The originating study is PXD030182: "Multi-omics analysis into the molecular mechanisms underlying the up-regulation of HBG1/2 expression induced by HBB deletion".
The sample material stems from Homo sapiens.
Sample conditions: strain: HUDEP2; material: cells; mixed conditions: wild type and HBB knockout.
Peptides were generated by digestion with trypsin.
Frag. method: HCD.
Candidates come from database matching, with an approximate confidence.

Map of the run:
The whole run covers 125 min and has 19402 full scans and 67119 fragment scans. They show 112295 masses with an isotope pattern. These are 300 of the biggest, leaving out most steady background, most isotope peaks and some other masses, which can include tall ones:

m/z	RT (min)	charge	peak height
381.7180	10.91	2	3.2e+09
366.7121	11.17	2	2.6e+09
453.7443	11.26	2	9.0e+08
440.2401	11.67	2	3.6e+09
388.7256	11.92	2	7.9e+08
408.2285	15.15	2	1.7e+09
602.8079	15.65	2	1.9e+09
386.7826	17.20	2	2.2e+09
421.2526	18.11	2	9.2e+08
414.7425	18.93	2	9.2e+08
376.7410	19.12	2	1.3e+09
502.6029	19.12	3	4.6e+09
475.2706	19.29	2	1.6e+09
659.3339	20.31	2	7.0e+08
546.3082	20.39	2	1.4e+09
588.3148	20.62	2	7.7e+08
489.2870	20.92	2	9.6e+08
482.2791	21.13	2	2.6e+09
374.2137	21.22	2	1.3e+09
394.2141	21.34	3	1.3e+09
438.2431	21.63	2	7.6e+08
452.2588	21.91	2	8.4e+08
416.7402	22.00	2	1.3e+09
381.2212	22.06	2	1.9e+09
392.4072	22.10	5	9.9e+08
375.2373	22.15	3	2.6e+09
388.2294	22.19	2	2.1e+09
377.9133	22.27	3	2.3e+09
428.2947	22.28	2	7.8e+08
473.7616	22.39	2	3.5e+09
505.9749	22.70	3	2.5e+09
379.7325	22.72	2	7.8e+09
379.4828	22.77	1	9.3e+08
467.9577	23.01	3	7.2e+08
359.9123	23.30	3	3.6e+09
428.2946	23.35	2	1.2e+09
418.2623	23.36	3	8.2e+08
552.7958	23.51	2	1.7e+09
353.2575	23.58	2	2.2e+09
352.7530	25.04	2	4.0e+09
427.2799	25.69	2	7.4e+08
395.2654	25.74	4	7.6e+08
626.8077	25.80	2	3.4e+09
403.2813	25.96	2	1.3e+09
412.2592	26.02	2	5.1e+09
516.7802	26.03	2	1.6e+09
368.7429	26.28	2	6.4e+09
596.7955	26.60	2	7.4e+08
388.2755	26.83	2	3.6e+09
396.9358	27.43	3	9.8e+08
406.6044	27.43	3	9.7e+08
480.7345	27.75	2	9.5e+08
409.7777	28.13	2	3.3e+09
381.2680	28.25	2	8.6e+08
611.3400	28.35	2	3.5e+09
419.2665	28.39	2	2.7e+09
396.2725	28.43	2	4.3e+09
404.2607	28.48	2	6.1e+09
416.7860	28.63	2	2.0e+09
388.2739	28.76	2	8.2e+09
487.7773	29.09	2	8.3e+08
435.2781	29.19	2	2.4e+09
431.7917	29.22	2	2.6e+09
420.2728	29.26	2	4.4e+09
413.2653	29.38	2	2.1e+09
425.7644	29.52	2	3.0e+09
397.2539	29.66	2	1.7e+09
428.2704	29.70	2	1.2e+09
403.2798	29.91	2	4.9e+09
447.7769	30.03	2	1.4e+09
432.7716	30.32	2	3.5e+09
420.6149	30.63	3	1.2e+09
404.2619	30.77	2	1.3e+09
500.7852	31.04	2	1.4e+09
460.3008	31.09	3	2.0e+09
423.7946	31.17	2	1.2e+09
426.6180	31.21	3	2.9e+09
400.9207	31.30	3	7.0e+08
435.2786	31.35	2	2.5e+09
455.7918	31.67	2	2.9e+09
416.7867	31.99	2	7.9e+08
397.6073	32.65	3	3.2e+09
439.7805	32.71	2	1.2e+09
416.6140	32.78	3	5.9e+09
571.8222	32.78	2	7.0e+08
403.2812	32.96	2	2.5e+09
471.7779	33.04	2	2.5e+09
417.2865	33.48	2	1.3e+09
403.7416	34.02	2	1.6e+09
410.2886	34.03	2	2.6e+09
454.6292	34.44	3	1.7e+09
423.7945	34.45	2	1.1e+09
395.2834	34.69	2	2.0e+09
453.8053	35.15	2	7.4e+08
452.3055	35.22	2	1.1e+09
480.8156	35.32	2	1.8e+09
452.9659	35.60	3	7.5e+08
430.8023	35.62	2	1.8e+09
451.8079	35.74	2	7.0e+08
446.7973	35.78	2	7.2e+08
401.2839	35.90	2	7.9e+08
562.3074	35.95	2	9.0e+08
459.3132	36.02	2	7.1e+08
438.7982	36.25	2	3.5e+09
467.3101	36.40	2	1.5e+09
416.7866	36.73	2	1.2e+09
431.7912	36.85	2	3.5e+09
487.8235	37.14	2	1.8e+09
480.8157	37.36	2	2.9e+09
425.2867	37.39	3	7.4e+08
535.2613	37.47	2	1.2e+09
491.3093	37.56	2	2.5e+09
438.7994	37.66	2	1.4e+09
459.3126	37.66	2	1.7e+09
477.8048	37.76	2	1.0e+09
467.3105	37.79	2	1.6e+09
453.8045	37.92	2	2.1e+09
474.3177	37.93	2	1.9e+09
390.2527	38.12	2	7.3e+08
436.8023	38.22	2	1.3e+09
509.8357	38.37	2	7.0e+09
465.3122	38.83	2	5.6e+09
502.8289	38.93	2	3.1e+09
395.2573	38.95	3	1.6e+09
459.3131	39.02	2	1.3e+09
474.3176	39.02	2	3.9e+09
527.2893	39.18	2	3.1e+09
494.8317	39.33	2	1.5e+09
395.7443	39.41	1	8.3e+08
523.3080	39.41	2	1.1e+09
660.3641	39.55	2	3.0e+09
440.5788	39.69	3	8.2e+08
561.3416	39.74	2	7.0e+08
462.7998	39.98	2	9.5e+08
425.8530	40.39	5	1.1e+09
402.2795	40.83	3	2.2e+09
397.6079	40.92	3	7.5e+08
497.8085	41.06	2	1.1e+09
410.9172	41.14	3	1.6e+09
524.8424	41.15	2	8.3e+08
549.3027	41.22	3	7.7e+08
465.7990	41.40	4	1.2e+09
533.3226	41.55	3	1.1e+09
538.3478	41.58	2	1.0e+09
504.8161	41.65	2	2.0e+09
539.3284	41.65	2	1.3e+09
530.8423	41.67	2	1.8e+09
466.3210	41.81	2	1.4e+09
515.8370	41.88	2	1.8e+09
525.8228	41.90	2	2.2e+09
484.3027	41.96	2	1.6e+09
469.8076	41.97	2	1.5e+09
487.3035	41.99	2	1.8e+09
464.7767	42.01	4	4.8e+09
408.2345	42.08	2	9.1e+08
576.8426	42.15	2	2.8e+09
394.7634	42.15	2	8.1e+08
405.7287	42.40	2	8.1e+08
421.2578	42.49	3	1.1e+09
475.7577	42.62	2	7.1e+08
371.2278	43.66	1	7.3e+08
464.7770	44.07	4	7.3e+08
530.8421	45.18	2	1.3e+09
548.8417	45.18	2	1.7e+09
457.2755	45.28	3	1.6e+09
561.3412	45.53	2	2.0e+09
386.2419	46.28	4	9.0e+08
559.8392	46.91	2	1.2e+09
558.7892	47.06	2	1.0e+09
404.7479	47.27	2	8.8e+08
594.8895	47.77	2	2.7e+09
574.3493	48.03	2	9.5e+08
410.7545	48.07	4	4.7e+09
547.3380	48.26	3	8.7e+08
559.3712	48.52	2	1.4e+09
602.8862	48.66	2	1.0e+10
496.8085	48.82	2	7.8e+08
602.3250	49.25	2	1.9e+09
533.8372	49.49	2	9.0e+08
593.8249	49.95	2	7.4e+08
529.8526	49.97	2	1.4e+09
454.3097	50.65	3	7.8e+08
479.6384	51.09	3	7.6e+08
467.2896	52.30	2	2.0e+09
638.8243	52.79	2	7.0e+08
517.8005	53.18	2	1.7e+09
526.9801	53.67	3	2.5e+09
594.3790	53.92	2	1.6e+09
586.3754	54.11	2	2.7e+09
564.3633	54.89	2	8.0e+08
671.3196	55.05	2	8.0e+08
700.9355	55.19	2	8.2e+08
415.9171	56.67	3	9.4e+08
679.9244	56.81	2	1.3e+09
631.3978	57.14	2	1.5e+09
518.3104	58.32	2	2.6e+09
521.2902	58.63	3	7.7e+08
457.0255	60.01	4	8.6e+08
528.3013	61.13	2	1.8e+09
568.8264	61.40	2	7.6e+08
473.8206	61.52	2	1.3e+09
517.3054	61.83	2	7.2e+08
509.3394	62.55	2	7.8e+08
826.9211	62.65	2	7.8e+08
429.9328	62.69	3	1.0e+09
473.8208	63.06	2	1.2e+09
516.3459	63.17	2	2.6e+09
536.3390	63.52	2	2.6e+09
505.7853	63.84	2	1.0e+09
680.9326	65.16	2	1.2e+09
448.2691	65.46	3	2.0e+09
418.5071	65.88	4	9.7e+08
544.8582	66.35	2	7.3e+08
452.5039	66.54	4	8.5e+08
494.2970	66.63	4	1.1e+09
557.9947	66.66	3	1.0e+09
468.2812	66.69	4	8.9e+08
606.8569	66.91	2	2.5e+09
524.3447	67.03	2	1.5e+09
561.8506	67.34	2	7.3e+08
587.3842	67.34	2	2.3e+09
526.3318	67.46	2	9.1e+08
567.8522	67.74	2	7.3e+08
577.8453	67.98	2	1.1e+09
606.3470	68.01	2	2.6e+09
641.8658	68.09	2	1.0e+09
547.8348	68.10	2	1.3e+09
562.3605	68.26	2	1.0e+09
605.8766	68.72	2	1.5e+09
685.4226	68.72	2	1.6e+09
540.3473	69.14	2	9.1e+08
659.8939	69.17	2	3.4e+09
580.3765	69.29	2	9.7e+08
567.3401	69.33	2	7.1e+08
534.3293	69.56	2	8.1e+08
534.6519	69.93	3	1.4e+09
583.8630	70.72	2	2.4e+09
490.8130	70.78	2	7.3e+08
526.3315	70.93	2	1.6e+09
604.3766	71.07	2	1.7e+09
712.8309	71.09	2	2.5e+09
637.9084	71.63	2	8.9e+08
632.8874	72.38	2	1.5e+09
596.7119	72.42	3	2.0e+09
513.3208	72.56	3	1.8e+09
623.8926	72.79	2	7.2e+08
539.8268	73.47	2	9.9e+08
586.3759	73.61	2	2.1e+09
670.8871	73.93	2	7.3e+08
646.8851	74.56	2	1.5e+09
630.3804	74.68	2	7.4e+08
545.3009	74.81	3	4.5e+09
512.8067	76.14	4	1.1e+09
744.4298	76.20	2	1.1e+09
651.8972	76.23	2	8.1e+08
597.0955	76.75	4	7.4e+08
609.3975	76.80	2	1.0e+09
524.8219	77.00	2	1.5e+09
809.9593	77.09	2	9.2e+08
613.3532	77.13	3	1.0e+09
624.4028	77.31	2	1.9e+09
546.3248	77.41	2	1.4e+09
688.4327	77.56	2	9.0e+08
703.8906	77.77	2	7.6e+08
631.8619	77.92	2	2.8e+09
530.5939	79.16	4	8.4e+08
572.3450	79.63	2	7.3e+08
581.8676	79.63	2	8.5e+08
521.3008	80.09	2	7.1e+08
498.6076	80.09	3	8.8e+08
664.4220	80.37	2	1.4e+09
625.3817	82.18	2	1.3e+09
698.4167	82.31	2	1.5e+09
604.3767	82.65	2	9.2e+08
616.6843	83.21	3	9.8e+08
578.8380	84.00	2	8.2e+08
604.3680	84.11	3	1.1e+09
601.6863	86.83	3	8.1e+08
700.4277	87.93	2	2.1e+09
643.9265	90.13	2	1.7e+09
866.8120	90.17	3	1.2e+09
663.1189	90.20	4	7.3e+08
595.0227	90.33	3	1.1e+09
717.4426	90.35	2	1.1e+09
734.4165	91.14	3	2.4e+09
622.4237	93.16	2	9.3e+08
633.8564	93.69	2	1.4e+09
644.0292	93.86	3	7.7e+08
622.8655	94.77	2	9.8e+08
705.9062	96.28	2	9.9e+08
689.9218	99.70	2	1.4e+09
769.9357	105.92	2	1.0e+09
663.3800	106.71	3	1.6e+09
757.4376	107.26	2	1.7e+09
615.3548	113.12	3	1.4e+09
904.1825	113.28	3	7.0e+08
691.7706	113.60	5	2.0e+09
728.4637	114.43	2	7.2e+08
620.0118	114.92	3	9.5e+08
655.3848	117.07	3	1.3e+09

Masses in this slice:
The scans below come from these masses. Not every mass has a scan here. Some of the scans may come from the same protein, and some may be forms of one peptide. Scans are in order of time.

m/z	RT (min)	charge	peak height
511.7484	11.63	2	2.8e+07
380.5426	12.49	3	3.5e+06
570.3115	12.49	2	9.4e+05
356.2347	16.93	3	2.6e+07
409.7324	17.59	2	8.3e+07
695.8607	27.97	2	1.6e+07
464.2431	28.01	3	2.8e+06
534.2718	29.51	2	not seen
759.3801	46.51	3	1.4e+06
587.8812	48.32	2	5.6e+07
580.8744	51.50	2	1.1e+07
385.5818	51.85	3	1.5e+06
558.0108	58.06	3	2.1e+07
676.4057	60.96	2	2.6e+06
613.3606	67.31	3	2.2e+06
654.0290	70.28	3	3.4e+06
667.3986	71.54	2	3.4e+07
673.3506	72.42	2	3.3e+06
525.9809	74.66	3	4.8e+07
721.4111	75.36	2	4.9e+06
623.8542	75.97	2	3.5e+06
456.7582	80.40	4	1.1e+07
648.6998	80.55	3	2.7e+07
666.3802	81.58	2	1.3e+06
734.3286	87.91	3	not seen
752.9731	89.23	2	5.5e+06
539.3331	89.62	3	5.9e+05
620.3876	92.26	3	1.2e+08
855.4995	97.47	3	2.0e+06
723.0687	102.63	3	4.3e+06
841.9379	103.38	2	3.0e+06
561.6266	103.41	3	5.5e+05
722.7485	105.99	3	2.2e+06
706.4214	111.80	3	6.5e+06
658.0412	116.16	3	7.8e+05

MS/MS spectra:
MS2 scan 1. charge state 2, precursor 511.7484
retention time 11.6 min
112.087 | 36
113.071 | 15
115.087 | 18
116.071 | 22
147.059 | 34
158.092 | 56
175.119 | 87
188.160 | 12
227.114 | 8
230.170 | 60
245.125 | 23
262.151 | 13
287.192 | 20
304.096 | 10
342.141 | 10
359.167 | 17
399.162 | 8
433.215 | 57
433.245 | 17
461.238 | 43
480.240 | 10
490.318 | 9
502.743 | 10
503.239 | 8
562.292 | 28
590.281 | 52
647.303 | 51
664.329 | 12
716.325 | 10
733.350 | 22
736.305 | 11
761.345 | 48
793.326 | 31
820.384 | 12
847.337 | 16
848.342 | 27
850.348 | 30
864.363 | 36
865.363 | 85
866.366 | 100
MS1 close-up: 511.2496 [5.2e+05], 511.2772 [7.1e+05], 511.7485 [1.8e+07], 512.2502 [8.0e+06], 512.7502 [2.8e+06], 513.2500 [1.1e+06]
First choice: [+229.1629]-GC[+71.0371]EGNSR
Conf.: 85%
Peaks accounted for:
mz,ion
112.087,immonium R-NH3
158.092,y1-NH3
175.119,y1
230.170,intact tag
245.125,y2-NH3
262.151,y2
287.192,b1
304.096,internal C[+71.0371]E
359.167,y3-NH3
433.215,y4
433.245,a2
461.238,b2
502.743,precursor-H2O++
503.239,precursor-NH3++
562.292,a3
590.281,b3
647.303,b4
733.350,a5
736.305,y6
761.345,b5

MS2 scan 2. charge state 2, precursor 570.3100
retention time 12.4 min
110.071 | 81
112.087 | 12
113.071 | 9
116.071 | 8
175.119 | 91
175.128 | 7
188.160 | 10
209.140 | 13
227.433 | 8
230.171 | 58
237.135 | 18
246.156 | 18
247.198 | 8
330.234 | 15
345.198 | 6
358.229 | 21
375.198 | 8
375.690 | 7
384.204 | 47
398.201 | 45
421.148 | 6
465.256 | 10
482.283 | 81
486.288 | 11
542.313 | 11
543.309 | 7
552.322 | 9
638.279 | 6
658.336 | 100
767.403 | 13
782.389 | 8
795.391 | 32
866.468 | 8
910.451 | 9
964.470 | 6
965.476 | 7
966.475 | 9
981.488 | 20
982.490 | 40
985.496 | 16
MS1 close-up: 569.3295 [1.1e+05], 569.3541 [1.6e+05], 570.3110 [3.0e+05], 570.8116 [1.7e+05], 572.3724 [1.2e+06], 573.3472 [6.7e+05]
First choice: (tmt)-QQGDHVAR
Conf.: 99%
Peaks accounted for:
mz,ion
110.071,immonium H
112.087,immonium R-NH3
175.119,y1
209.140,internal HV-CO
230.171,intact tag
237.135,internal HV
246.156,y2
330.234,a1
358.229,b1
398.201,b5++
465.256,y4-NH3
482.283,y4
486.288,b2
543.309,b3
658.336,b4
767.403,a5
782.389,y7
795.391,b5

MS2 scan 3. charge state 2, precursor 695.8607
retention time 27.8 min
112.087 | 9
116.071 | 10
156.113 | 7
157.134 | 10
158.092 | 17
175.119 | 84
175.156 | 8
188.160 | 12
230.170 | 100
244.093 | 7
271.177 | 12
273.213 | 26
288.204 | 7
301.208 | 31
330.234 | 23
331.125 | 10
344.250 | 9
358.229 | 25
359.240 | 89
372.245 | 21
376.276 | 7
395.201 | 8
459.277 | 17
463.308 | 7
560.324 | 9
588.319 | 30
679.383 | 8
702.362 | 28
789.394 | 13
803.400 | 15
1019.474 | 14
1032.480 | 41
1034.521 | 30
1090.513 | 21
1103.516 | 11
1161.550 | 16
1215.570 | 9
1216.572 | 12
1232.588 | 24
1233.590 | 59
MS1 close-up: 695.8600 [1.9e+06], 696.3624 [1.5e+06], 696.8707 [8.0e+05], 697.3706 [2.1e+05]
First choice: (tmt)-AASENSQDALR
Conf.: 99%
Peaks accounted for:
mz,ion
112.087,immonium R-NH3
158.092,y1-NH3
175.119,y1
230.170,intact tag
244.093,internal EN
271.177,y2-NH3
273.213,a1
288.204,y2
301.208,b1
331.125,internal SEN
344.250,a2
359.240,y3
372.245,b2
459.277,b3
560.324,a4
588.319,b4
702.362,b5
789.394,b6
803.400,y7
1019.474,y9
1032.480,b8
1090.513,y10
1103.516,b9

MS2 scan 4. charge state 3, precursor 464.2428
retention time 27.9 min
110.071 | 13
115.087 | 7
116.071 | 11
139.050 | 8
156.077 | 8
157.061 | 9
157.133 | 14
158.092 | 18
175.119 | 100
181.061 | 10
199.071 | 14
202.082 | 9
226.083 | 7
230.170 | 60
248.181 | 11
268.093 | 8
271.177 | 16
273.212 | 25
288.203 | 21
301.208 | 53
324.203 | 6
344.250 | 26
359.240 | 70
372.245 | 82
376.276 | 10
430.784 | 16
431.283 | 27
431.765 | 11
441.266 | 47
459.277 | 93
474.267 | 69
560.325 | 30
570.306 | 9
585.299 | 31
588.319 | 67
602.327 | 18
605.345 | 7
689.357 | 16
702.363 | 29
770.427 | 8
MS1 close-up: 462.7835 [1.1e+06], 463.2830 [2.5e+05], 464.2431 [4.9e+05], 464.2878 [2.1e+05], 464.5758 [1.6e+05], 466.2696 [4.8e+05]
Same neutral mass as scan 3, in a different charge state and at about the same time. Shared peaks include scan 3's b1, b2, b3, b4, b5, y1, y2 and y3.
First choice: (tmt)-AASENSQDALR
Conf.: 99%
Peaks accounted for:
mz,ion
158.092,y1-NH3
175.119,y1
202.082,internal NS
230.170,intact tag
271.177,y2-NH3
273.212,a1
288.203,y2
301.208,b1
344.250,a2
359.240,y3
372.245,b2
431.283,a3
441.266,b3-H2O
459.277,b3
474.267,y4
560.325,a4
570.306,b4-H2O
585.299,y5-NH3
588.319,b4
602.327,y5
689.357,y6
702.363,b5

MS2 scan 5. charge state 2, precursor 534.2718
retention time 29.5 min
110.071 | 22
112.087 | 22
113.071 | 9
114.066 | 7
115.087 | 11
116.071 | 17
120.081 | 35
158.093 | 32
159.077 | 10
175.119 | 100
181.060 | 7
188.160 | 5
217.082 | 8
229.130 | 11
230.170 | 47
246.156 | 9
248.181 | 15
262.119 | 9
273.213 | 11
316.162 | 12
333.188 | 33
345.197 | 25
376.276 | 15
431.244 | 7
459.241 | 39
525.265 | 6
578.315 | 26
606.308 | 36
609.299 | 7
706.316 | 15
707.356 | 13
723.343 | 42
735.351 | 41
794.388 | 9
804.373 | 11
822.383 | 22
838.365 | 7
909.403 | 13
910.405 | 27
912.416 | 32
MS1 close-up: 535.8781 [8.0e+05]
First choice: (tmt)-DNFESAR
Conf.: 99%
Peaks accounted for:
mz,ion
112.087,immonium R-NH3
120.081,immonium F
158.093,y1-NH3
159.077,internal SA
175.119,y1
217.082,internal ES
229.130,y2-NH3
230.170,intact tag
246.156,y2
262.119,internal NF
316.162,y3-NH3
333.188,y3
345.197,b1
431.244,a2
459.241,b2
525.265,precursor-H2O++
578.315,a3
606.308,b3
609.299,y5
706.316,y6-NH3
707.356,a4
723.343,y6
735.351,b4
794.388,a5
804.373,b5-H2O
822.383,b5

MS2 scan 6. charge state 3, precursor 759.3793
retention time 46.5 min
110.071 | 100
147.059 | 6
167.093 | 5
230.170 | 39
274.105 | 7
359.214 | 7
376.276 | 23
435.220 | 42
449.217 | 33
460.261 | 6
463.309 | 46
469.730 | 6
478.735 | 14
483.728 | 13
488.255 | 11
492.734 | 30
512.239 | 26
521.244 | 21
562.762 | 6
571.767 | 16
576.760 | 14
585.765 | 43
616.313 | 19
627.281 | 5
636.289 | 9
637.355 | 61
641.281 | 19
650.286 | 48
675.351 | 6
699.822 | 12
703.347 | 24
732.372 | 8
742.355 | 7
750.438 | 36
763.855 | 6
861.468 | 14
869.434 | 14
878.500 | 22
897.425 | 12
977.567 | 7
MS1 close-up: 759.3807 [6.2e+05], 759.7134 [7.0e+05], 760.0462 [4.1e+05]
First choice: [+229.1629]-EEQSGHSGEEVQLC[+71.0371]SK[+229.1629]
Conf.: 90%
Peaks accounted for:
mz,ion
110.071,immonium H
230.170,intact tag
274.105,internal SGE
359.214,b1
376.276,y1
449.217,b6++
460.261,a2
463.309,y2
483.728,b7-H2O++
488.255,b2
492.734,b7++
512.239,b8-H2O++
521.244,b8++
576.760,b9-H2O++
585.765,b9++
616.313,b3
637.355,y3
641.281,b10-H2O++
650.286,b10++
675.351,a4
699.822,b11++
703.347,b4
742.355,b5-H2O
750.438,y4
763.855,b12++
861.468,y5-NH3
869.434,a6
878.500,y5
897.425,b6
977.567,y6

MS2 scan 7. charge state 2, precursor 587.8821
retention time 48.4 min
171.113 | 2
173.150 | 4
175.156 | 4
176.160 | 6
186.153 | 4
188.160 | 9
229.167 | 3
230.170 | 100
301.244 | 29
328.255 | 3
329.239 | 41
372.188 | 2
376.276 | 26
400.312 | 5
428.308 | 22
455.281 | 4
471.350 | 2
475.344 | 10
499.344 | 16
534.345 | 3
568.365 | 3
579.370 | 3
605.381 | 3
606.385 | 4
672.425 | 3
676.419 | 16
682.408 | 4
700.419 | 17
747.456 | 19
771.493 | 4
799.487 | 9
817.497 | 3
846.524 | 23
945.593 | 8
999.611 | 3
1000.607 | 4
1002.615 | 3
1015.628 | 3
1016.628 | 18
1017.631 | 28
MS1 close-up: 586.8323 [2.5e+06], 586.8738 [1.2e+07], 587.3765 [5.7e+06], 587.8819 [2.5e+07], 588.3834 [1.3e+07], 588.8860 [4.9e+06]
First choice: (tmt)-VVASNVK(tmt)
Conf.: 80%
Peaks accounted for:
mz,ion
171.113,internal VA
230.170,intact tag
301.244,a1
329.239,b1
372.188,internal VASN
376.276,y1
400.312,a2
428.308,b2
471.350,a3
475.344,y2
499.344,b3
568.365,b4-H2O
579.370,precursor-NH3++
672.425,a5
676.419,y4
682.408,b5-H2O
700.419,b5
747.456,y5
771.493,a6
799.487,b6
846.524,y6

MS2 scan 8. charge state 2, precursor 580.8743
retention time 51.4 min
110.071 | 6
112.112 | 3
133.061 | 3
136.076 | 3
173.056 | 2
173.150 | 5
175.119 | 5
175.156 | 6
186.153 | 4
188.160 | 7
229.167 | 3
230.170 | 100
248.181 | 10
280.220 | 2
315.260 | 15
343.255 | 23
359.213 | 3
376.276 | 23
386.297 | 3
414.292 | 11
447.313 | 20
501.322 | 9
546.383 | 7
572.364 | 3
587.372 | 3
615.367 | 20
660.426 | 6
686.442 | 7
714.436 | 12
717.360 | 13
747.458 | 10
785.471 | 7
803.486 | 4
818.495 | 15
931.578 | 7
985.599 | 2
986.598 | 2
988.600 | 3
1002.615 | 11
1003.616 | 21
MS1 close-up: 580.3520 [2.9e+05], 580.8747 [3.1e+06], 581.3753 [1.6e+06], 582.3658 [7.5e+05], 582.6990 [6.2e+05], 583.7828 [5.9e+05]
First choice: (tmt)-LASNVAK(tmt)
Conf.: 99%
Peaks accounted for:
mz,ion
230.170,intact tag
315.260,a1
343.255,b1
376.276,y1
386.297,a2
414.292,b2
447.313,y2
501.322,b3
546.383,y3
572.364,precursor-NH3++
587.372,a4
615.367,b4
660.426,y4
686.442,a5
714.436,b5
747.458,y5
785.471,b6
818.495,y6

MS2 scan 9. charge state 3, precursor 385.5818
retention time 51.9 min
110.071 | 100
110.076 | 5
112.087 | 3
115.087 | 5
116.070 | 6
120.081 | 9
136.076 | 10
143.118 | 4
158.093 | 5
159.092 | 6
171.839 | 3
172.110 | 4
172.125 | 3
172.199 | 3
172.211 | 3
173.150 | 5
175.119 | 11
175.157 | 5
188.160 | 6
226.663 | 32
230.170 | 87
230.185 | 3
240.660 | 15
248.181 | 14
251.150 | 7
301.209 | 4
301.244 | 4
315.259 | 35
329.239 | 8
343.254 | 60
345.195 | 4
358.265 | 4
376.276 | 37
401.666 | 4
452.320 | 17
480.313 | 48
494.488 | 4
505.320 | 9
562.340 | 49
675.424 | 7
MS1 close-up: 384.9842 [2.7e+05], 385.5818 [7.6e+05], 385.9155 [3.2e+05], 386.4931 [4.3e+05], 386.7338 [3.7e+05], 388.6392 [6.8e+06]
First choice: no reliable match

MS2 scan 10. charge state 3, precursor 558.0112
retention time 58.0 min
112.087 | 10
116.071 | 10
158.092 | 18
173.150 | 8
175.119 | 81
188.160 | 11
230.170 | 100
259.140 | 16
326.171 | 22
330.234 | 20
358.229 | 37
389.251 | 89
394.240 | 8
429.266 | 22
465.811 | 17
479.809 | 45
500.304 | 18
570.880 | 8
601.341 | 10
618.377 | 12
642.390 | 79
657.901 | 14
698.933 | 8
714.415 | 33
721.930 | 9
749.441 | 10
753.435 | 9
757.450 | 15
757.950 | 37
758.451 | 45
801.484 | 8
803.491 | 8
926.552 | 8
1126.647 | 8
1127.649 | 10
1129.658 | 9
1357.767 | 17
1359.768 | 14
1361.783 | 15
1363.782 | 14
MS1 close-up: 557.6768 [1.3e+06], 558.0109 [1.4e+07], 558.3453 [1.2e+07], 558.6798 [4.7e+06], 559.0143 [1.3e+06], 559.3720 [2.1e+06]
First choice: (tmt)-QAATK(tmt)PLDLTR
Conf.: 99%
Peaks accounted for:
mz,ion
112.087,immonium R-NH3
158.092,y1-NH3
175.119,y1
230.170,intact tag
259.140,y2-NH3
326.171,internal PLD
330.234,a1
358.229,b1
389.251,y3
429.266,b2
479.809,b5++
500.304,b3
642.390,b8++
657.901,y10++
698.933,b9++
714.415,y6

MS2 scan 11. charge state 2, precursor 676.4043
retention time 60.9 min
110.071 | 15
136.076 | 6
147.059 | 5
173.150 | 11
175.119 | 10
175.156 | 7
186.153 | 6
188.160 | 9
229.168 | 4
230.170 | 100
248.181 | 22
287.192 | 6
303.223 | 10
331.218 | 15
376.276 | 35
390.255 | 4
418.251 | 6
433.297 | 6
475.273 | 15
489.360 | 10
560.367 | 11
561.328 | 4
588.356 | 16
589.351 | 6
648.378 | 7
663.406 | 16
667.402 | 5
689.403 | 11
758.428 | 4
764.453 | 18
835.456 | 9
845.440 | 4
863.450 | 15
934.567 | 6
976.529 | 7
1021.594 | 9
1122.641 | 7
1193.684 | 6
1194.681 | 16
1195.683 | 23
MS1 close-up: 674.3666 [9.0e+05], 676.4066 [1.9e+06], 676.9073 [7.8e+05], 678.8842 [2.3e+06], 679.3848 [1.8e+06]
First choice: [+229.1629]-TSGITC[+71.0371]IK[+229.1629]
Conf.: 90%
Peaks accounted for:
mz,ion
230.170,intact tag
303.223,a1
331.218,b1
376.276,y1
390.255,a2
418.251,b2
475.273,b3
489.360,y2
588.356,b4
663.406,y3
667.402,precursor-H2O++
689.403,b5
764.453,y4
835.456,a6
845.440,b6-H2O
863.450,b6
934.567,y6
976.529,b7
1021.594,y7

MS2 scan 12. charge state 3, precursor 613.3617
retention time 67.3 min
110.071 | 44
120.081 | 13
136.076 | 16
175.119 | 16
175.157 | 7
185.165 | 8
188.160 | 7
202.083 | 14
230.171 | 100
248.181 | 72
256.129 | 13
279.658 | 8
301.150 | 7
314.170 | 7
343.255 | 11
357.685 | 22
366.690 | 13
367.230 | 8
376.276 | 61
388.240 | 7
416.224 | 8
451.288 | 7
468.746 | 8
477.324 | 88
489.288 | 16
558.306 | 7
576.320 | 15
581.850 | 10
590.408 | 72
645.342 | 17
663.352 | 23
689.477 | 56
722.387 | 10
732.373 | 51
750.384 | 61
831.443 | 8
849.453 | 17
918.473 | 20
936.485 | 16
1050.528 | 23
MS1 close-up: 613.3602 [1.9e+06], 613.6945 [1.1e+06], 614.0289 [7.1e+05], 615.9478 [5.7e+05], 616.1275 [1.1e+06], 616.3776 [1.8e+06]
First choice: (tmt)-SATSSSVSNVVITK(tmt)
Conf.: 99%
Peaks accounted for:
mz,ion
202.083,internal SN
230.171,intact tag
301.150,internal VSN
376.276,y1
388.240,b2
477.324,y2
489.288,b3
558.306,b4-H2O
576.320,b4
590.408,y3
645.342,b5-H2O
663.352,b5
689.477,y4
722.387,a6
732.373,b6-H2O
750.384,b6
831.443,b7-H2O
849.453,b7
918.473,b8-H2O
936.485,b8
1050.528,b9

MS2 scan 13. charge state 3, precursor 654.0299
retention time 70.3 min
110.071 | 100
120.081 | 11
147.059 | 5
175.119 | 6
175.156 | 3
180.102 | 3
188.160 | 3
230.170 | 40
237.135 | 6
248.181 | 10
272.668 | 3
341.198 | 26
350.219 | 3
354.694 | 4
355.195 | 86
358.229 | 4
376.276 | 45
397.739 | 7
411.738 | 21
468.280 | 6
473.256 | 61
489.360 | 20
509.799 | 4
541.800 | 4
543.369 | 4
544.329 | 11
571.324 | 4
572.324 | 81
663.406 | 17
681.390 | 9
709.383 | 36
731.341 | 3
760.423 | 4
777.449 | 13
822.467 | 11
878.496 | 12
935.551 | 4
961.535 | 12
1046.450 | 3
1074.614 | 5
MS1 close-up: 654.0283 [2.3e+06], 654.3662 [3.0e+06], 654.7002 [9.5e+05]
First choice: [+229.1629]-QDVHLLM[+15.9949]TNC[+71.0371]IK[+229.1629]
Conf.: 90%
Peaks accounted for:
mz,ion
110.071,immonium H
230.170,intact tag
237.135,internal VH
350.219,internal VHL
355.195,b4++
358.229,b1
376.276,y1
411.738,b5++
468.280,b6++
473.256,b2
489.360,y2
541.800,b7++
544.329,a3
572.324,b3
663.406,y3
681.390,a4
709.383,b4
760.423,y4-NH3
777.449,y4
822.467,b5
878.496,y5
935.551,b6
961.535,y6-CH4SO
1074.614,y7-CH4SO

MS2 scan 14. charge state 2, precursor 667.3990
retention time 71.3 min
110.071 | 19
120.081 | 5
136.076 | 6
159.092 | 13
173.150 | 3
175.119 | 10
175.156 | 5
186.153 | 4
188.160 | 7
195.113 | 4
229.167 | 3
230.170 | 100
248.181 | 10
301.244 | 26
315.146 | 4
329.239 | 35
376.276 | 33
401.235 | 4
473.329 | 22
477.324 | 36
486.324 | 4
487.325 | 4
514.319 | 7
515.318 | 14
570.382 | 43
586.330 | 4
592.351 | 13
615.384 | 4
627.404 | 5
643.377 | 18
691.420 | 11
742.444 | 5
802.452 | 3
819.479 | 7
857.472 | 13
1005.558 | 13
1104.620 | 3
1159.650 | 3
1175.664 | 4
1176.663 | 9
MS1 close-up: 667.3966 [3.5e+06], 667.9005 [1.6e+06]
First choice: (tmt)-VWQVDTK(tmt)
Conf.: 99%
Peaks accounted for:
mz,ion
159.092,immonium W
230.170,intact tag
301.244,a1
315.146,internal WQ
329.239,b1
376.276,y1
401.235,y5-H2O++
477.324,y2
487.325,a2
515.318,b2
592.351,y3
615.384,a3
643.377,b3
691.420,y4
742.444,b4
802.452,y5-NH3
819.479,y5
857.472,b5
1005.558,y6

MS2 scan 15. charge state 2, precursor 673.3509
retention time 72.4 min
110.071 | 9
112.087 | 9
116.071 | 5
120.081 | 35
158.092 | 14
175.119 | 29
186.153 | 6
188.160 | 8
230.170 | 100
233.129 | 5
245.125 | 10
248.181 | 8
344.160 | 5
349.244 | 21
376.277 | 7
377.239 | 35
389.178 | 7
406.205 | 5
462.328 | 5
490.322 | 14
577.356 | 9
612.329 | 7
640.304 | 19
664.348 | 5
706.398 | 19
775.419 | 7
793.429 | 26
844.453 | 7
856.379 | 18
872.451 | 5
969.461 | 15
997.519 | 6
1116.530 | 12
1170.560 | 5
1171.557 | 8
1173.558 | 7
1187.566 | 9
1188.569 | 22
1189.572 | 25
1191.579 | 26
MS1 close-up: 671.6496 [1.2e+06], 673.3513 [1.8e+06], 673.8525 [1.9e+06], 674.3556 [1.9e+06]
First choice: (tmt)-FISESFGSSR
Conf.: 99%
Peaks accounted for:
mz,ion
112.087,immonium R-NH3
120.081,immonium F
158.092,y1-NH3
175.119,y1
230.170,intact tag
245.125,y2-NH3
349.244,a1
377.239,b1
389.178,y4-NH3
406.205,y4
462.328,a2
490.322,b2
577.356,b3
640.304,y6
664.348,precursor-H2O++
706.398,b4
775.419,b5-H2O
793.429,b5
856.379,y8
969.461,y9
997.519,b7

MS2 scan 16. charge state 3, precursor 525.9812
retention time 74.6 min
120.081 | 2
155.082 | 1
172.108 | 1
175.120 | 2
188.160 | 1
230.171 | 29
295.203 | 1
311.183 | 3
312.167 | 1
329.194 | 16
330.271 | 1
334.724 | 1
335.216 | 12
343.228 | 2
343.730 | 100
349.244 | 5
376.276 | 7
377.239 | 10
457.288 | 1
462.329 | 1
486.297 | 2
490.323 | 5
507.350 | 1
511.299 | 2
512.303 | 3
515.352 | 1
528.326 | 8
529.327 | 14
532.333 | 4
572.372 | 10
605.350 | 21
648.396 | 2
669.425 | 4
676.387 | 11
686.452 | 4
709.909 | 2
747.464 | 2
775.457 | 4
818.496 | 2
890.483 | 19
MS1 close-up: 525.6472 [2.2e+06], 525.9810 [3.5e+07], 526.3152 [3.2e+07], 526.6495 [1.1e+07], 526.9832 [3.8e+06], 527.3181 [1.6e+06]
First choice: (tmt)-FLDAVDPGRK(tmt)
Conf.: 99%
Peaks accounted for:
mz,ion
120.081,immonium F
155.082,internal PG
230.171,intact tag
295.203,y3++
311.183,internal PGR
335.216,y4-NH3++
343.730,y4++
349.244,a1
376.276,y1
377.239,b1
462.329,a2
486.297,y7++
490.323,b2
515.352,y2-NH3
572.372,y3-NH3
605.350,b3
648.396,a4
669.425,y4-NH3
676.387,b4
686.452,y4
747.464,a5
775.457,b5
890.483,b6

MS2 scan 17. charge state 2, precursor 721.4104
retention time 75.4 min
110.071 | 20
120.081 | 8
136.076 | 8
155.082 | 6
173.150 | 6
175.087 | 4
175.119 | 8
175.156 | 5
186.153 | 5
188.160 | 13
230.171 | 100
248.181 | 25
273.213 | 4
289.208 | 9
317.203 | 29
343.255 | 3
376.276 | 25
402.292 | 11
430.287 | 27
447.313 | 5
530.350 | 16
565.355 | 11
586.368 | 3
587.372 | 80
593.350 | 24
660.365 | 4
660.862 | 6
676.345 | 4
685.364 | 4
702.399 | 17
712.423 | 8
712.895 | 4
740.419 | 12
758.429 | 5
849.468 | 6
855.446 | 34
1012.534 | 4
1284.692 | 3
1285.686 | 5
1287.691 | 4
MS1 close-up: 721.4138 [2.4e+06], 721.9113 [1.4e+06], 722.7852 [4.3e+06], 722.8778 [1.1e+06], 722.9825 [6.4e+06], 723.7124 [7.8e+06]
First choice: (tmt)-SLYFN(deam)GPGK(tmt)
Conf.: 99%
Peaks accounted for:
mz,ion
120.081,immonium F
136.076,immonium Y
155.082,internal GP
230.171,intact tag
289.208,a1
317.203,b1
376.276,y1
402.292,a2
430.287,b2
530.350,y3
565.355,a3
587.372,y4
593.350,b3
702.399,y5
712.423,a4
712.895,precursor-NH3++
740.419,b4
849.468,y6
855.446,b5
1012.534,y7

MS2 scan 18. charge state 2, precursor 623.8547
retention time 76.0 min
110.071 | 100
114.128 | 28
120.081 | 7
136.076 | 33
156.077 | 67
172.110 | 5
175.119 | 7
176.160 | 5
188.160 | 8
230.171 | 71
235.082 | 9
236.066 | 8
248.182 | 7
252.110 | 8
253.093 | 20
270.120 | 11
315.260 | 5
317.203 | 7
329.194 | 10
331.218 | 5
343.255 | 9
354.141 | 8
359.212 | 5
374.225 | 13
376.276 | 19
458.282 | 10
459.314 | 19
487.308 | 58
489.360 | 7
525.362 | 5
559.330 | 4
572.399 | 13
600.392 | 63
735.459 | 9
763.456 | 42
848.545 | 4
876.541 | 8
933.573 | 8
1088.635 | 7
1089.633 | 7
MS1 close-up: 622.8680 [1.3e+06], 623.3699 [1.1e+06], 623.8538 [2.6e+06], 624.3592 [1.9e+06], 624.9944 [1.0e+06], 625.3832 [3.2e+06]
First choice: (tmt)-SGLIYLTNH
Conf.: 99%
Peaks accounted for:
mz,ion
110.071,immonium H
136.076,immonium Y
156.077,y1
230.171,intact tag
252.110,y2-H2O
253.093,y2-NH3
270.120,y2
317.203,b1
354.141,y3-NH3
374.225,b2
459.314,a3
487.308,b3
572.399,a4
600.392,b4
735.459,a5
763.456,b5
848.545,a6
876.541,b6

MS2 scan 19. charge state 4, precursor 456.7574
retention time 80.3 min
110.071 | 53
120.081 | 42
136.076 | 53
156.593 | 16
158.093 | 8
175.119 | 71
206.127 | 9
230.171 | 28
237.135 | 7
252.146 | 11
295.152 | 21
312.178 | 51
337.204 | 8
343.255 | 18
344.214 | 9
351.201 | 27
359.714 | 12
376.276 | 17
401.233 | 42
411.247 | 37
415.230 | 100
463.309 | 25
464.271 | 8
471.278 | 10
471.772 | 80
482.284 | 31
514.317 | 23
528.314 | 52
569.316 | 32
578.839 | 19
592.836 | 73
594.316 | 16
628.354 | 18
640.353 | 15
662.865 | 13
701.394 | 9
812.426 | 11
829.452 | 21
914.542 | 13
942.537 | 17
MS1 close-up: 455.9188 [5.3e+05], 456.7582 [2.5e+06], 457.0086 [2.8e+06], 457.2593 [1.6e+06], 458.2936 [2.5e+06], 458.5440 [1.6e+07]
First choice: (tmt)-RWEQLLEASAVHR
Conf.: 99%
Peaks accounted for:
mz,ion
110.071,immonium H
156.593,y2++
158.093,y1-NH3
175.119,y1
206.127,y3++
230.171,intact tag
237.135,internal VH
295.152,y2-NH3
312.178,y2
351.201,b3++
411.247,y3
415.230,b4++
464.271,y4-H2O
471.772,b5++
482.284,y4
528.314,b6++
569.316,y5
592.836,b7++
628.354,b8++
640.353,y6
662.865,b9-H2O++
701.394,b3
812.426,b4-NH3
829.452,b4
914.542,a5
942.537,b5

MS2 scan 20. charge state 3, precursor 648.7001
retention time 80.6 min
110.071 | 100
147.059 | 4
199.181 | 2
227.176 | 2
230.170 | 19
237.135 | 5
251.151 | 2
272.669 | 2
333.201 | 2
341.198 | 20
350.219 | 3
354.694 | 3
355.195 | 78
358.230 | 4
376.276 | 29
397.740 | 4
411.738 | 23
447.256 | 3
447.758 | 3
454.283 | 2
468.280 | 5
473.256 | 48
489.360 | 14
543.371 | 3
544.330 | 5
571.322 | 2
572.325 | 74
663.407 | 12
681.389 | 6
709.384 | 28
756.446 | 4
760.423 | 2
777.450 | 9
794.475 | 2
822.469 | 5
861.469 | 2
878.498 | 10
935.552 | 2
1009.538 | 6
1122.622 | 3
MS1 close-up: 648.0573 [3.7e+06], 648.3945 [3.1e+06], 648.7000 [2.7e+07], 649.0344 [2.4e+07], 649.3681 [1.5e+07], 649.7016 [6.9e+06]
Compared with scan 13, this peptide measures about 15.99 Da lighter. Shared peaks include scan 13's b5++, b6, b6++, y1, y2, y3, y4 and y5.
First choice: [+229.1629]-QDVHLLMTNC[+71.0371]IK[+229.1629]
Conf.: 90%
Peaks accounted for:
mz,ion
110.071,immonium H
199.181,internal LL-CO
227.176,internal LL
230.170,intact tag
237.135,internal VH
251.151,internal HL
350.219,internal VHL
355.195,b4++
358.230,b1
376.276,y1
411.738,b5++
468.280,b6++
473.256,b2
489.360,y2
544.330,a3
572.325,b3
663.407,y3
681.389,a4
709.384,b4
760.423,y4-NH3
777.450,y4
794.475,a5
822.469,b5
861.469,y5-NH3
878.498,y5
935.552,b6
1009.538,y6
1122.622,y7

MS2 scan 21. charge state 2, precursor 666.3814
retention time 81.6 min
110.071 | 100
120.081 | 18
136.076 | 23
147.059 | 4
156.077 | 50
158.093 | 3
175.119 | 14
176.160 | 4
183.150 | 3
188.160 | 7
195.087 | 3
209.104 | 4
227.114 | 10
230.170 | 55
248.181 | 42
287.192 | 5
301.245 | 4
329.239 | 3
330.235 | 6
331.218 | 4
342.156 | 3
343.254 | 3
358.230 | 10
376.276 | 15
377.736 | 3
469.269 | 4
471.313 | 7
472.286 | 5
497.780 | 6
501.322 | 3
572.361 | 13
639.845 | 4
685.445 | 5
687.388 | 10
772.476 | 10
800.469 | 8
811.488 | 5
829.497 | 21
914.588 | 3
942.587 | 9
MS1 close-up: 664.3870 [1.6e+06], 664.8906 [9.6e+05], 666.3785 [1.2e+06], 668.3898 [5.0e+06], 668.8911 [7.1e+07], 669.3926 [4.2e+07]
First choice: (tmt)-QLTLSGIYAH
Conf.: 99%
Peaks accounted for:
mz,ion
110.071,immonium H
136.076,immonium Y
156.077,y1
209.104,y2-H2O
227.114,y2
230.170,intact tag
330.235,a1
358.230,b1
471.313,b2
572.361,b3
685.445,b4
772.476,b5
811.488,b6-H2O
829.497,b6
914.588,a7
942.587,b7

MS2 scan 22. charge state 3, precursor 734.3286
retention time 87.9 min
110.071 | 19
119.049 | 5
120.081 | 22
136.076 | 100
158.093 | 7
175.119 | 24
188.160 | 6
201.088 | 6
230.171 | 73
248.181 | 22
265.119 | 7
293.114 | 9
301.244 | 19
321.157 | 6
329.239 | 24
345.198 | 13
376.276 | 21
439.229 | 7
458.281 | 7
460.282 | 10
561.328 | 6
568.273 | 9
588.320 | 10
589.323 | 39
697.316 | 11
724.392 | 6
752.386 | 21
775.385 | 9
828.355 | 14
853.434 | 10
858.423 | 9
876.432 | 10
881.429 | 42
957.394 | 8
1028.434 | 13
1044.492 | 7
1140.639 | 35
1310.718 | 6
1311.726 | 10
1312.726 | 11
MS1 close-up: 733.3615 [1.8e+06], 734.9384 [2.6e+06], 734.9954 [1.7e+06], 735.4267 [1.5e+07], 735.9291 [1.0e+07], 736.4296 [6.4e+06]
First choice: (tmt)-VMEYEYEAEMEETYR
Conf.: 99%
Peaks accounted for:
mz,ion
136.076,immonium Y
158.093,y1-NH3
175.119,y1
201.088,internal EA
230.171,intact tag
265.119,internal TY
293.114,internal EY
301.244,a1
321.157,y2-NH3
329.239,b1
439.229,y3
460.282,b2
561.328,a3
568.273,y4
589.323,b3
697.316,y5
724.392,a4
752.386,b4
828.355,y6
853.434,a5
881.429,b5
957.394,y7
1028.434,y8
1044.492,b6

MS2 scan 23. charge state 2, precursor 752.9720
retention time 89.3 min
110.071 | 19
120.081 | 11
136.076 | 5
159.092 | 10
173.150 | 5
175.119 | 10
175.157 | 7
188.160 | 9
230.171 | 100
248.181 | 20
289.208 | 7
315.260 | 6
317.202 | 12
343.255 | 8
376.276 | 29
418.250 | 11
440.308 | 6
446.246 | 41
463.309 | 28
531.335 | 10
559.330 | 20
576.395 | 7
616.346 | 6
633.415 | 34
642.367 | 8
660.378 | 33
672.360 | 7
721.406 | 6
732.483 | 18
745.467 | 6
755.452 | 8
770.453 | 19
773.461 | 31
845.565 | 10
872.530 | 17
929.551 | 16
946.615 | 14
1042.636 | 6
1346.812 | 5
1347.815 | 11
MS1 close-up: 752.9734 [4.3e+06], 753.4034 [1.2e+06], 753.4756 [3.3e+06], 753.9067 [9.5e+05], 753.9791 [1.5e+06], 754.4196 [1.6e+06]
First choice: (tmt)-SEITLVGISK(tmt)
Conf.: 99%
Peaks accounted for:
mz,ion
230.171,intact tag
289.208,a1
317.202,b1
376.276,y1
418.250,a2
446.246,b2
463.309,y2
531.335,a3
559.330,b3
576.395,y3
633.415,y4
642.367,b4-H2O
660.378,b4
732.483,y5
745.467,a5
755.452,b5-H2O
773.461,b5
845.565,y6
872.530,b6
929.551,b7
946.615,y7
1042.636,b8

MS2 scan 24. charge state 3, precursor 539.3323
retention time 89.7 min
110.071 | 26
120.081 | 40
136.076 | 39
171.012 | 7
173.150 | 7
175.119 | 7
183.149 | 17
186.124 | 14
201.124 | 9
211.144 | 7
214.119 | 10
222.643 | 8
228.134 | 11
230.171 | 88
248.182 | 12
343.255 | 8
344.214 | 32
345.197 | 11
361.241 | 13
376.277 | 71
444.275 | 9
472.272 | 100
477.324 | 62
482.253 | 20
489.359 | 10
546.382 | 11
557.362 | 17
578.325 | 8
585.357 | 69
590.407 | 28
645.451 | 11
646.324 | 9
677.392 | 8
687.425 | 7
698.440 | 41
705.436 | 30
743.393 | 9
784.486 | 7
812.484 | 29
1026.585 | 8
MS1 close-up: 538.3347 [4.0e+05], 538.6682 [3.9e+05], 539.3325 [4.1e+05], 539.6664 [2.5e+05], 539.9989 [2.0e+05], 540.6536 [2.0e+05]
First choice: (tmt)-NQLLNVDLTK(tmt)
Conf.: 99%
Peaks accounted for:
mz,ion
186.124,internal NV-CO
214.119,internal NV
228.134,internal LN
230.171,intact tag
344.214,b1
376.277,y1
444.275,a2
472.272,b2
477.324,y2
557.362,a3
585.357,b3
590.407,y3
687.425,y4-H2O
698.440,b4
705.436,y4
784.486,a5
812.484,b5
1026.585,b7

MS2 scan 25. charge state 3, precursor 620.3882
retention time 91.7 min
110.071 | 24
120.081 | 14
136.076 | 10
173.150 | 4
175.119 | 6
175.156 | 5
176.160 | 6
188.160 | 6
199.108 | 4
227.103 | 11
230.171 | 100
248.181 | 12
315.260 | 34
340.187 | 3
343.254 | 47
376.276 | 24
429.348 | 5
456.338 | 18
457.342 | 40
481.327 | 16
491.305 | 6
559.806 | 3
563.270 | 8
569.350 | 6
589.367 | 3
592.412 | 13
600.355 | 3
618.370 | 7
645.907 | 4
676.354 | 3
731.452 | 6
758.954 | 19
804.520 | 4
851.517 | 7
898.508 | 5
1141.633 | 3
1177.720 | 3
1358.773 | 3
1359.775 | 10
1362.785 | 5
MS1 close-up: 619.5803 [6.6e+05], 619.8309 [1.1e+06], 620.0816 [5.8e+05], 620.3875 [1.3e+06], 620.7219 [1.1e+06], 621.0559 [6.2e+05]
First choice: (tmt)-LPEITDLK(tmt)DK(tmt)
Conf.: 99%
Peaks accounted for:
mz,ion
230.171,intact tag
315.260,a1
340.187,internal PEI
343.254,b1
376.276,y1
481.327,y4++
491.305,y2
569.350,b3
589.367,y6++
645.907,y7++
758.954,y9++
898.508,b6
1177.720,y6

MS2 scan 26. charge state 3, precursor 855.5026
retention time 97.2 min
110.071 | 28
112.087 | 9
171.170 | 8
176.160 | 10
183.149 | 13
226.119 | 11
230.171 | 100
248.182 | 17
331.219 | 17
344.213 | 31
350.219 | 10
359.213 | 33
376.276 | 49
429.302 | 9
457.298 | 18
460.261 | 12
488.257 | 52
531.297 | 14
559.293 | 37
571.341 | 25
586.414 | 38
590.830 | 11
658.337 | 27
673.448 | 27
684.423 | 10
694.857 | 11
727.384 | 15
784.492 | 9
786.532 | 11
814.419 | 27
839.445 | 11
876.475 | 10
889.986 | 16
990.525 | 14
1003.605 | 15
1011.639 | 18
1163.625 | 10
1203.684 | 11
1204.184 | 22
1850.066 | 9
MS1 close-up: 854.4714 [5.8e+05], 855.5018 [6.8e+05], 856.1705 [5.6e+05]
First choice: (tmt)-EEAPASPLRPLYPQISPLK(tmt)
Conf.: 99%
Peaks accounted for:
mz,ion
112.087,immonium R-NH3
226.119,internal PQ
230.171,intact tag
331.219,a1
359.213,b1
376.276,y1
460.261,a2
488.257,b2
531.297,a3
559.293,b3
586.414,y3
590.830,b9++
673.448,y4
727.384,b5
786.532,y5
814.419,b6
889.986,b14++
1003.605,y16++
1011.639,y7
1163.625,b9-NH3

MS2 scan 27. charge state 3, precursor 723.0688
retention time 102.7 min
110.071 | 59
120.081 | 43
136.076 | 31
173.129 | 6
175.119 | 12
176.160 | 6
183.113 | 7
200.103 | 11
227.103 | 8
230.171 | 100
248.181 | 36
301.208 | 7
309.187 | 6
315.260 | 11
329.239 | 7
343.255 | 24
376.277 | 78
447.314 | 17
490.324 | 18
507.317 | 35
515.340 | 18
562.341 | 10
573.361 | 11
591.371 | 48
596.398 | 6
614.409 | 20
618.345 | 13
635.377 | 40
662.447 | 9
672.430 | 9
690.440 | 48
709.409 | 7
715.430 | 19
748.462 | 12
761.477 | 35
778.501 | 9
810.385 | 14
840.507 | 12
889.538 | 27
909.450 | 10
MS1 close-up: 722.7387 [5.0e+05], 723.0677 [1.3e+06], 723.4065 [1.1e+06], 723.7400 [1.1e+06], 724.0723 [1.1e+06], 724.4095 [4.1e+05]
First choice: (tmt)-IFTVAQVDDNSIQMK(tmt)
Conf.: 99%
Peaks accounted for:
mz,ion
120.081,immonium F
200.103,internal AQ
230.171,intact tag
315.260,a1
343.255,b1
376.277,y1
490.324,b2
507.317,y2
573.361,b3-H2O
591.371,b3
618.345,y3-NH3
635.377,y3
662.447,a4
672.430,b4-H2O
690.440,b4
748.462,y4
761.477,b5
889.538,b6

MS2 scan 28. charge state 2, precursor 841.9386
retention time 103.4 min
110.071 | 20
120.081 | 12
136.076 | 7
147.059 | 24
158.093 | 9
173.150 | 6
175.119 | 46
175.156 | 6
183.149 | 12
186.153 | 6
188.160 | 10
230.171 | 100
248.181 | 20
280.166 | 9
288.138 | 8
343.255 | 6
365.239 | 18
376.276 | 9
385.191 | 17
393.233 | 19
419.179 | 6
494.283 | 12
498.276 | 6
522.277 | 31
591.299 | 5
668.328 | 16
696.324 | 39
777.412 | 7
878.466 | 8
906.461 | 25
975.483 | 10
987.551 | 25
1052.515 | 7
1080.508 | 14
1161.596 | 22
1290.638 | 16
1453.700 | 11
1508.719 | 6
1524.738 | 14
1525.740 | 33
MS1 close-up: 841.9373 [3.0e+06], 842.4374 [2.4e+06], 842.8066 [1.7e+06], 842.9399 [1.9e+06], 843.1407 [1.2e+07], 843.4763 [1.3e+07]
First choice: [+229.1629]-YEC[+71.0371]PIC[+71.0371]LMALR
Conf.: 90%
Peaks accounted for:
mz,ion
136.076,immonium Y
158.093,y1-NH3
175.119,y1
230.171,intact tag
288.138,internal IC[+71.0371]
365.239,a1
385.191,internal C[+71.0371]PI
393.233,b1
419.179,internal C[+71.0371]LM
494.283,y8++
498.276,internal PIC[+71.0371]L
522.277,b2
668.328,a3
696.324,b3
777.412,y6
878.466,a5
906.461,b5
987.551,y8
1052.515,a6
1080.508,b6
1161.596,y9
1290.638,y10

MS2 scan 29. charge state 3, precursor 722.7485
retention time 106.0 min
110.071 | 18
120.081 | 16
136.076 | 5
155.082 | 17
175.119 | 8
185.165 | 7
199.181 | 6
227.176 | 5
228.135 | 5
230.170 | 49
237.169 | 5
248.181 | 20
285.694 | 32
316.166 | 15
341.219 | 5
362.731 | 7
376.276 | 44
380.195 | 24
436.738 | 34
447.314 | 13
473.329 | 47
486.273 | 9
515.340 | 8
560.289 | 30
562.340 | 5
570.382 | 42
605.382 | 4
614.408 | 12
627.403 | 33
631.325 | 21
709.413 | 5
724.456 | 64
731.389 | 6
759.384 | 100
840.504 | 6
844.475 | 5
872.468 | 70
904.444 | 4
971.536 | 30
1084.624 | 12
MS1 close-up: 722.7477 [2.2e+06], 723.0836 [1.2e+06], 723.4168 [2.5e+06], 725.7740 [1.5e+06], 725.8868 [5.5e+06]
First choice: (tmt)-SQDAQLVLLNMPGPPK(tmt)
Conf.: 99%
Peaks accounted for:
mz,ion
155.082,internal PG
199.181,internal LL-CO
227.176,internal LL
228.135,internal LN
230.170,intact tag
237.169,y2++
285.694,y3++
341.219,internal QLV
362.731,y5++
376.276,y1
473.329,y2
560.289,b3
570.382,y3
627.403,y4
631.325,b4
724.456,y5
731.389,a5
759.384,b5
844.475,a6
872.468,b6
971.536,b7
1084.624,b8

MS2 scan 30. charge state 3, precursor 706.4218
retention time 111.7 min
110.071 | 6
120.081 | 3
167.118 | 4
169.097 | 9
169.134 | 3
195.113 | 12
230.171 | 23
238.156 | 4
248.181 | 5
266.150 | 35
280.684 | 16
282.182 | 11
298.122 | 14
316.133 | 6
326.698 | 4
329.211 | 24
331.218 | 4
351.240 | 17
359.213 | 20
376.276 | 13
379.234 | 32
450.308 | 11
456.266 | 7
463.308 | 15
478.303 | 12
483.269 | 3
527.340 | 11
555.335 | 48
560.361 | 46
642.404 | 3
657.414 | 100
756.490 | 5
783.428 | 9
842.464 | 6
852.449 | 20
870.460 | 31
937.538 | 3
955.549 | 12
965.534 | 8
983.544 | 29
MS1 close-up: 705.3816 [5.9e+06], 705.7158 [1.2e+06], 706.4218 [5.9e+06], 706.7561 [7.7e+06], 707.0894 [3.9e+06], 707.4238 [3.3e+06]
First choice: (tmt)-EPVPMSLPPALVPPSK(tmt)
Conf.: 99%
Peaks accounted for:
mz,ion
167.118,internal PP-CO
169.097,internal PA
195.113,internal PP
230.171,intact tag
266.150,internal PPA
280.684,y3++
282.182,internal PAL
298.122,internal PMS-H2O
316.133,internal PMS
329.211,y4++
331.218,a1
359.213,b1
376.276,y1
379.234,internal LPPA
456.266,b2
463.308,y2
478.303,internal PPALV
527.340,a3
555.335,b3
560.361,y3
657.414,y4
783.428,b5
842.464,a6
852.449,b6-H2O
870.460,b6
955.549,a7
965.534,b7-H2O
983.544,b7

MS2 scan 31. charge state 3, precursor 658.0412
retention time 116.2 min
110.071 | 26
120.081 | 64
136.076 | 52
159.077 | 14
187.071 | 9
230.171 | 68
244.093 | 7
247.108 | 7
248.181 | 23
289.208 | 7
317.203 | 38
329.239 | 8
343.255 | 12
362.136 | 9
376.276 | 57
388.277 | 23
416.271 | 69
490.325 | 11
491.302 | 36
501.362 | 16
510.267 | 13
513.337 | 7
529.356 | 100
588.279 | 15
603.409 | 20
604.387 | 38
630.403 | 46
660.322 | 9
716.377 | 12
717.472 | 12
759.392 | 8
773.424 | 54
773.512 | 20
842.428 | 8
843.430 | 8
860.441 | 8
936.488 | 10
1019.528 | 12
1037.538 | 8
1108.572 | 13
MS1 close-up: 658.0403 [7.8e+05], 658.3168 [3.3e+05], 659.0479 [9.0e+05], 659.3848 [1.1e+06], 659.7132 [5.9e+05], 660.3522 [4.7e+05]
First choice: (tmt)-VSLEDYTAFLIDK(tmt)
Conf.: 99%
Peaks accounted for:
mz,ion
120.081,immonium F
136.076,immonium Y
230.171,intact tag
329.239,b1
376.276,y1
388.277,a2
416.271,b2
491.302,y2
501.362,a3
529.356,b3
604.387,y3
717.472,y4
773.424,b5
936.488,b6
1019.528,b7-H2O
1037.538,b7
1108.572,b8

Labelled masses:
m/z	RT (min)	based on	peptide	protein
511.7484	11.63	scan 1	[+229.1629]-GC[+71.0371]EGNSR	RELN
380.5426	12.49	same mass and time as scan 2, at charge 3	(tmt)-QQGDHVAR	CALCOCO1
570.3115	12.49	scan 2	(tmt)-QQGDHVAR	CALCOCO1
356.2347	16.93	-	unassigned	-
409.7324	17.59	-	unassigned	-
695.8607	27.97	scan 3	(tmt)-AASENSQDALR	IKZF1
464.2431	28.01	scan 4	(tmt)-AASENSQDALR	IKZF1
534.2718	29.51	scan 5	(tmt)-DNFESAR	RELN
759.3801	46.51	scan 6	[+229.1629]-EEQSGHSGEEVQLC[+71.0371]SK[+229.1629]	RPAP2
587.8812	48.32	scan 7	(tmt)-VVASNVK(tmt) (uncertain)	IKZF1, if the peptide is right
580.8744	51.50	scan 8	(tmt)-LASNVAK(tmt)	IKZF1 (or a close relative)
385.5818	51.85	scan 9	unassigned	-
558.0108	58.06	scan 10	(tmt)-QAATK(tmt)PLDLTR	RELN
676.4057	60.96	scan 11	[+229.1629]-TSGITC[+71.0371]IK[+229.1629]	RELN
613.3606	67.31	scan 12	(tmt)-SATSSSVSNVVITK(tmt)	EPS15
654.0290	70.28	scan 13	[+229.1629]-QDVHLLM[+15.9949]TNC[+71.0371]IK[+229.1629]	AP1G1
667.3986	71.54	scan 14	(tmt)-VWQVDTK(tmt)	AAMP
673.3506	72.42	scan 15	(tmt)-FISESFGSSR	RELN
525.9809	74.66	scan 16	(tmt)-FLDAVDPGRK(tmt)	SPTA1
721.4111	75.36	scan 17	(tmt)-SLYFN(deam)GPGK(tmt)	RELN
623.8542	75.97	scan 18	(tmt)-SGLIYLTNH	IKZF1
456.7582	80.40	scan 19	(tmt)-RWEQLLEASAVHR	SPTA1
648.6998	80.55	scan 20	[+229.1629]-QDVHLLMTNC[+71.0371]IK[+229.1629]	AP1G1
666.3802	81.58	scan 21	(tmt)-QLTLSGIYAH	FOXK1
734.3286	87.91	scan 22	(tmt)-VMEYEYEAEMEETYR	YLPM1
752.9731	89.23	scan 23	(tmt)-SEITLVGISK(tmt)	RPAP2
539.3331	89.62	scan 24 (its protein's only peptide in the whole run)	(tmt)-NQLLNVDLTK(tmt)	CEP83 (rests on one peptide)
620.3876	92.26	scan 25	(tmt)-LPEITDLK(tmt)DK(tmt)	SPTA1
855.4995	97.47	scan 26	(tmt)-EEAPASPLRPLYPQISPLK(tmt)	FOXK1
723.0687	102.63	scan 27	(tmt)-IFTVAQVDDNSIQMK(tmt)	SLC12A7
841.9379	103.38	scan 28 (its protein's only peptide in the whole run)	[+229.1629]-YEC[+71.0371]PIC[+71.0371]LMALR	TRAF6 (rests on one peptide)
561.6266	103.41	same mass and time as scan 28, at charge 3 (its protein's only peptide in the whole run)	[+229.1629]-YEC[+71.0371]PIC[+71.0371]LMALR	TRAF6 (rests on one peptide)
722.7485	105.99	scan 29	(tmt)-SQDAQLVLLNMPGPPK(tmt)	SLC12A7
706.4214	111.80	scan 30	(tmt)-EPVPMSLPPALVPPSK(tmt)	EPS15
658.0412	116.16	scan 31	(tmt)-VSLEDYTAFLIDK(tmt)	SPTA1

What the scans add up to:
- Scans 1, 5, 10, 11, 15 and 17: 6 peptides of Reelin (RELN, P78509). These scans cover residues 710-719, 1346-1352, 1482-1490, 1516-1523, 3271-3277 and 3316-3326 of its 3460 residues.
- Scans 3, 4, 8 and 18: 3 peptides of DNA-binding protein Ikaros (IKZF1, Q13422). These scans cover residues 267-273, 409-417 and 440-450 of its 519 residues. 1 of the peptides could also come from a close relative. Scan 7 may belong here too.
- Scans 6 and 23: 2 peptides of Putative RNA polymerase II subunit B1 CTD phosphatase RPAP2 (RPAP2, Q8IXW5). These scans cover residues 172-187 and 322-331 of its 612 residues.
- Scans 12 and 30: 2 peptides of Epidermal growth factor receptor substrate 15 (EPS15, P42566). These scans cover residues 199-214 and 741-754 of its 896 residues.
- Scans 16, 19, 25 and 31: 4 peptides of Spectrin alpha chain, erythrocytic 1 (SPTA1, P02549). These scans cover residues 1985-1994, 2016-2028, 2322-2331 and 2334-2346 of its 2419 residues.
- Scans 21 and 26: 2 peptides of Forkhead box protein K1 (FOXK1, P85037). These scans cover residues 208-226 and 325-334 of its 733 residues.
- Scans 27 and 29: 2 peptides of Solute carrier family 12 member 7 (SLC12A7, Q9Y666). These scans cover residues 878-892 and 1031-1046 of its 1083 residues.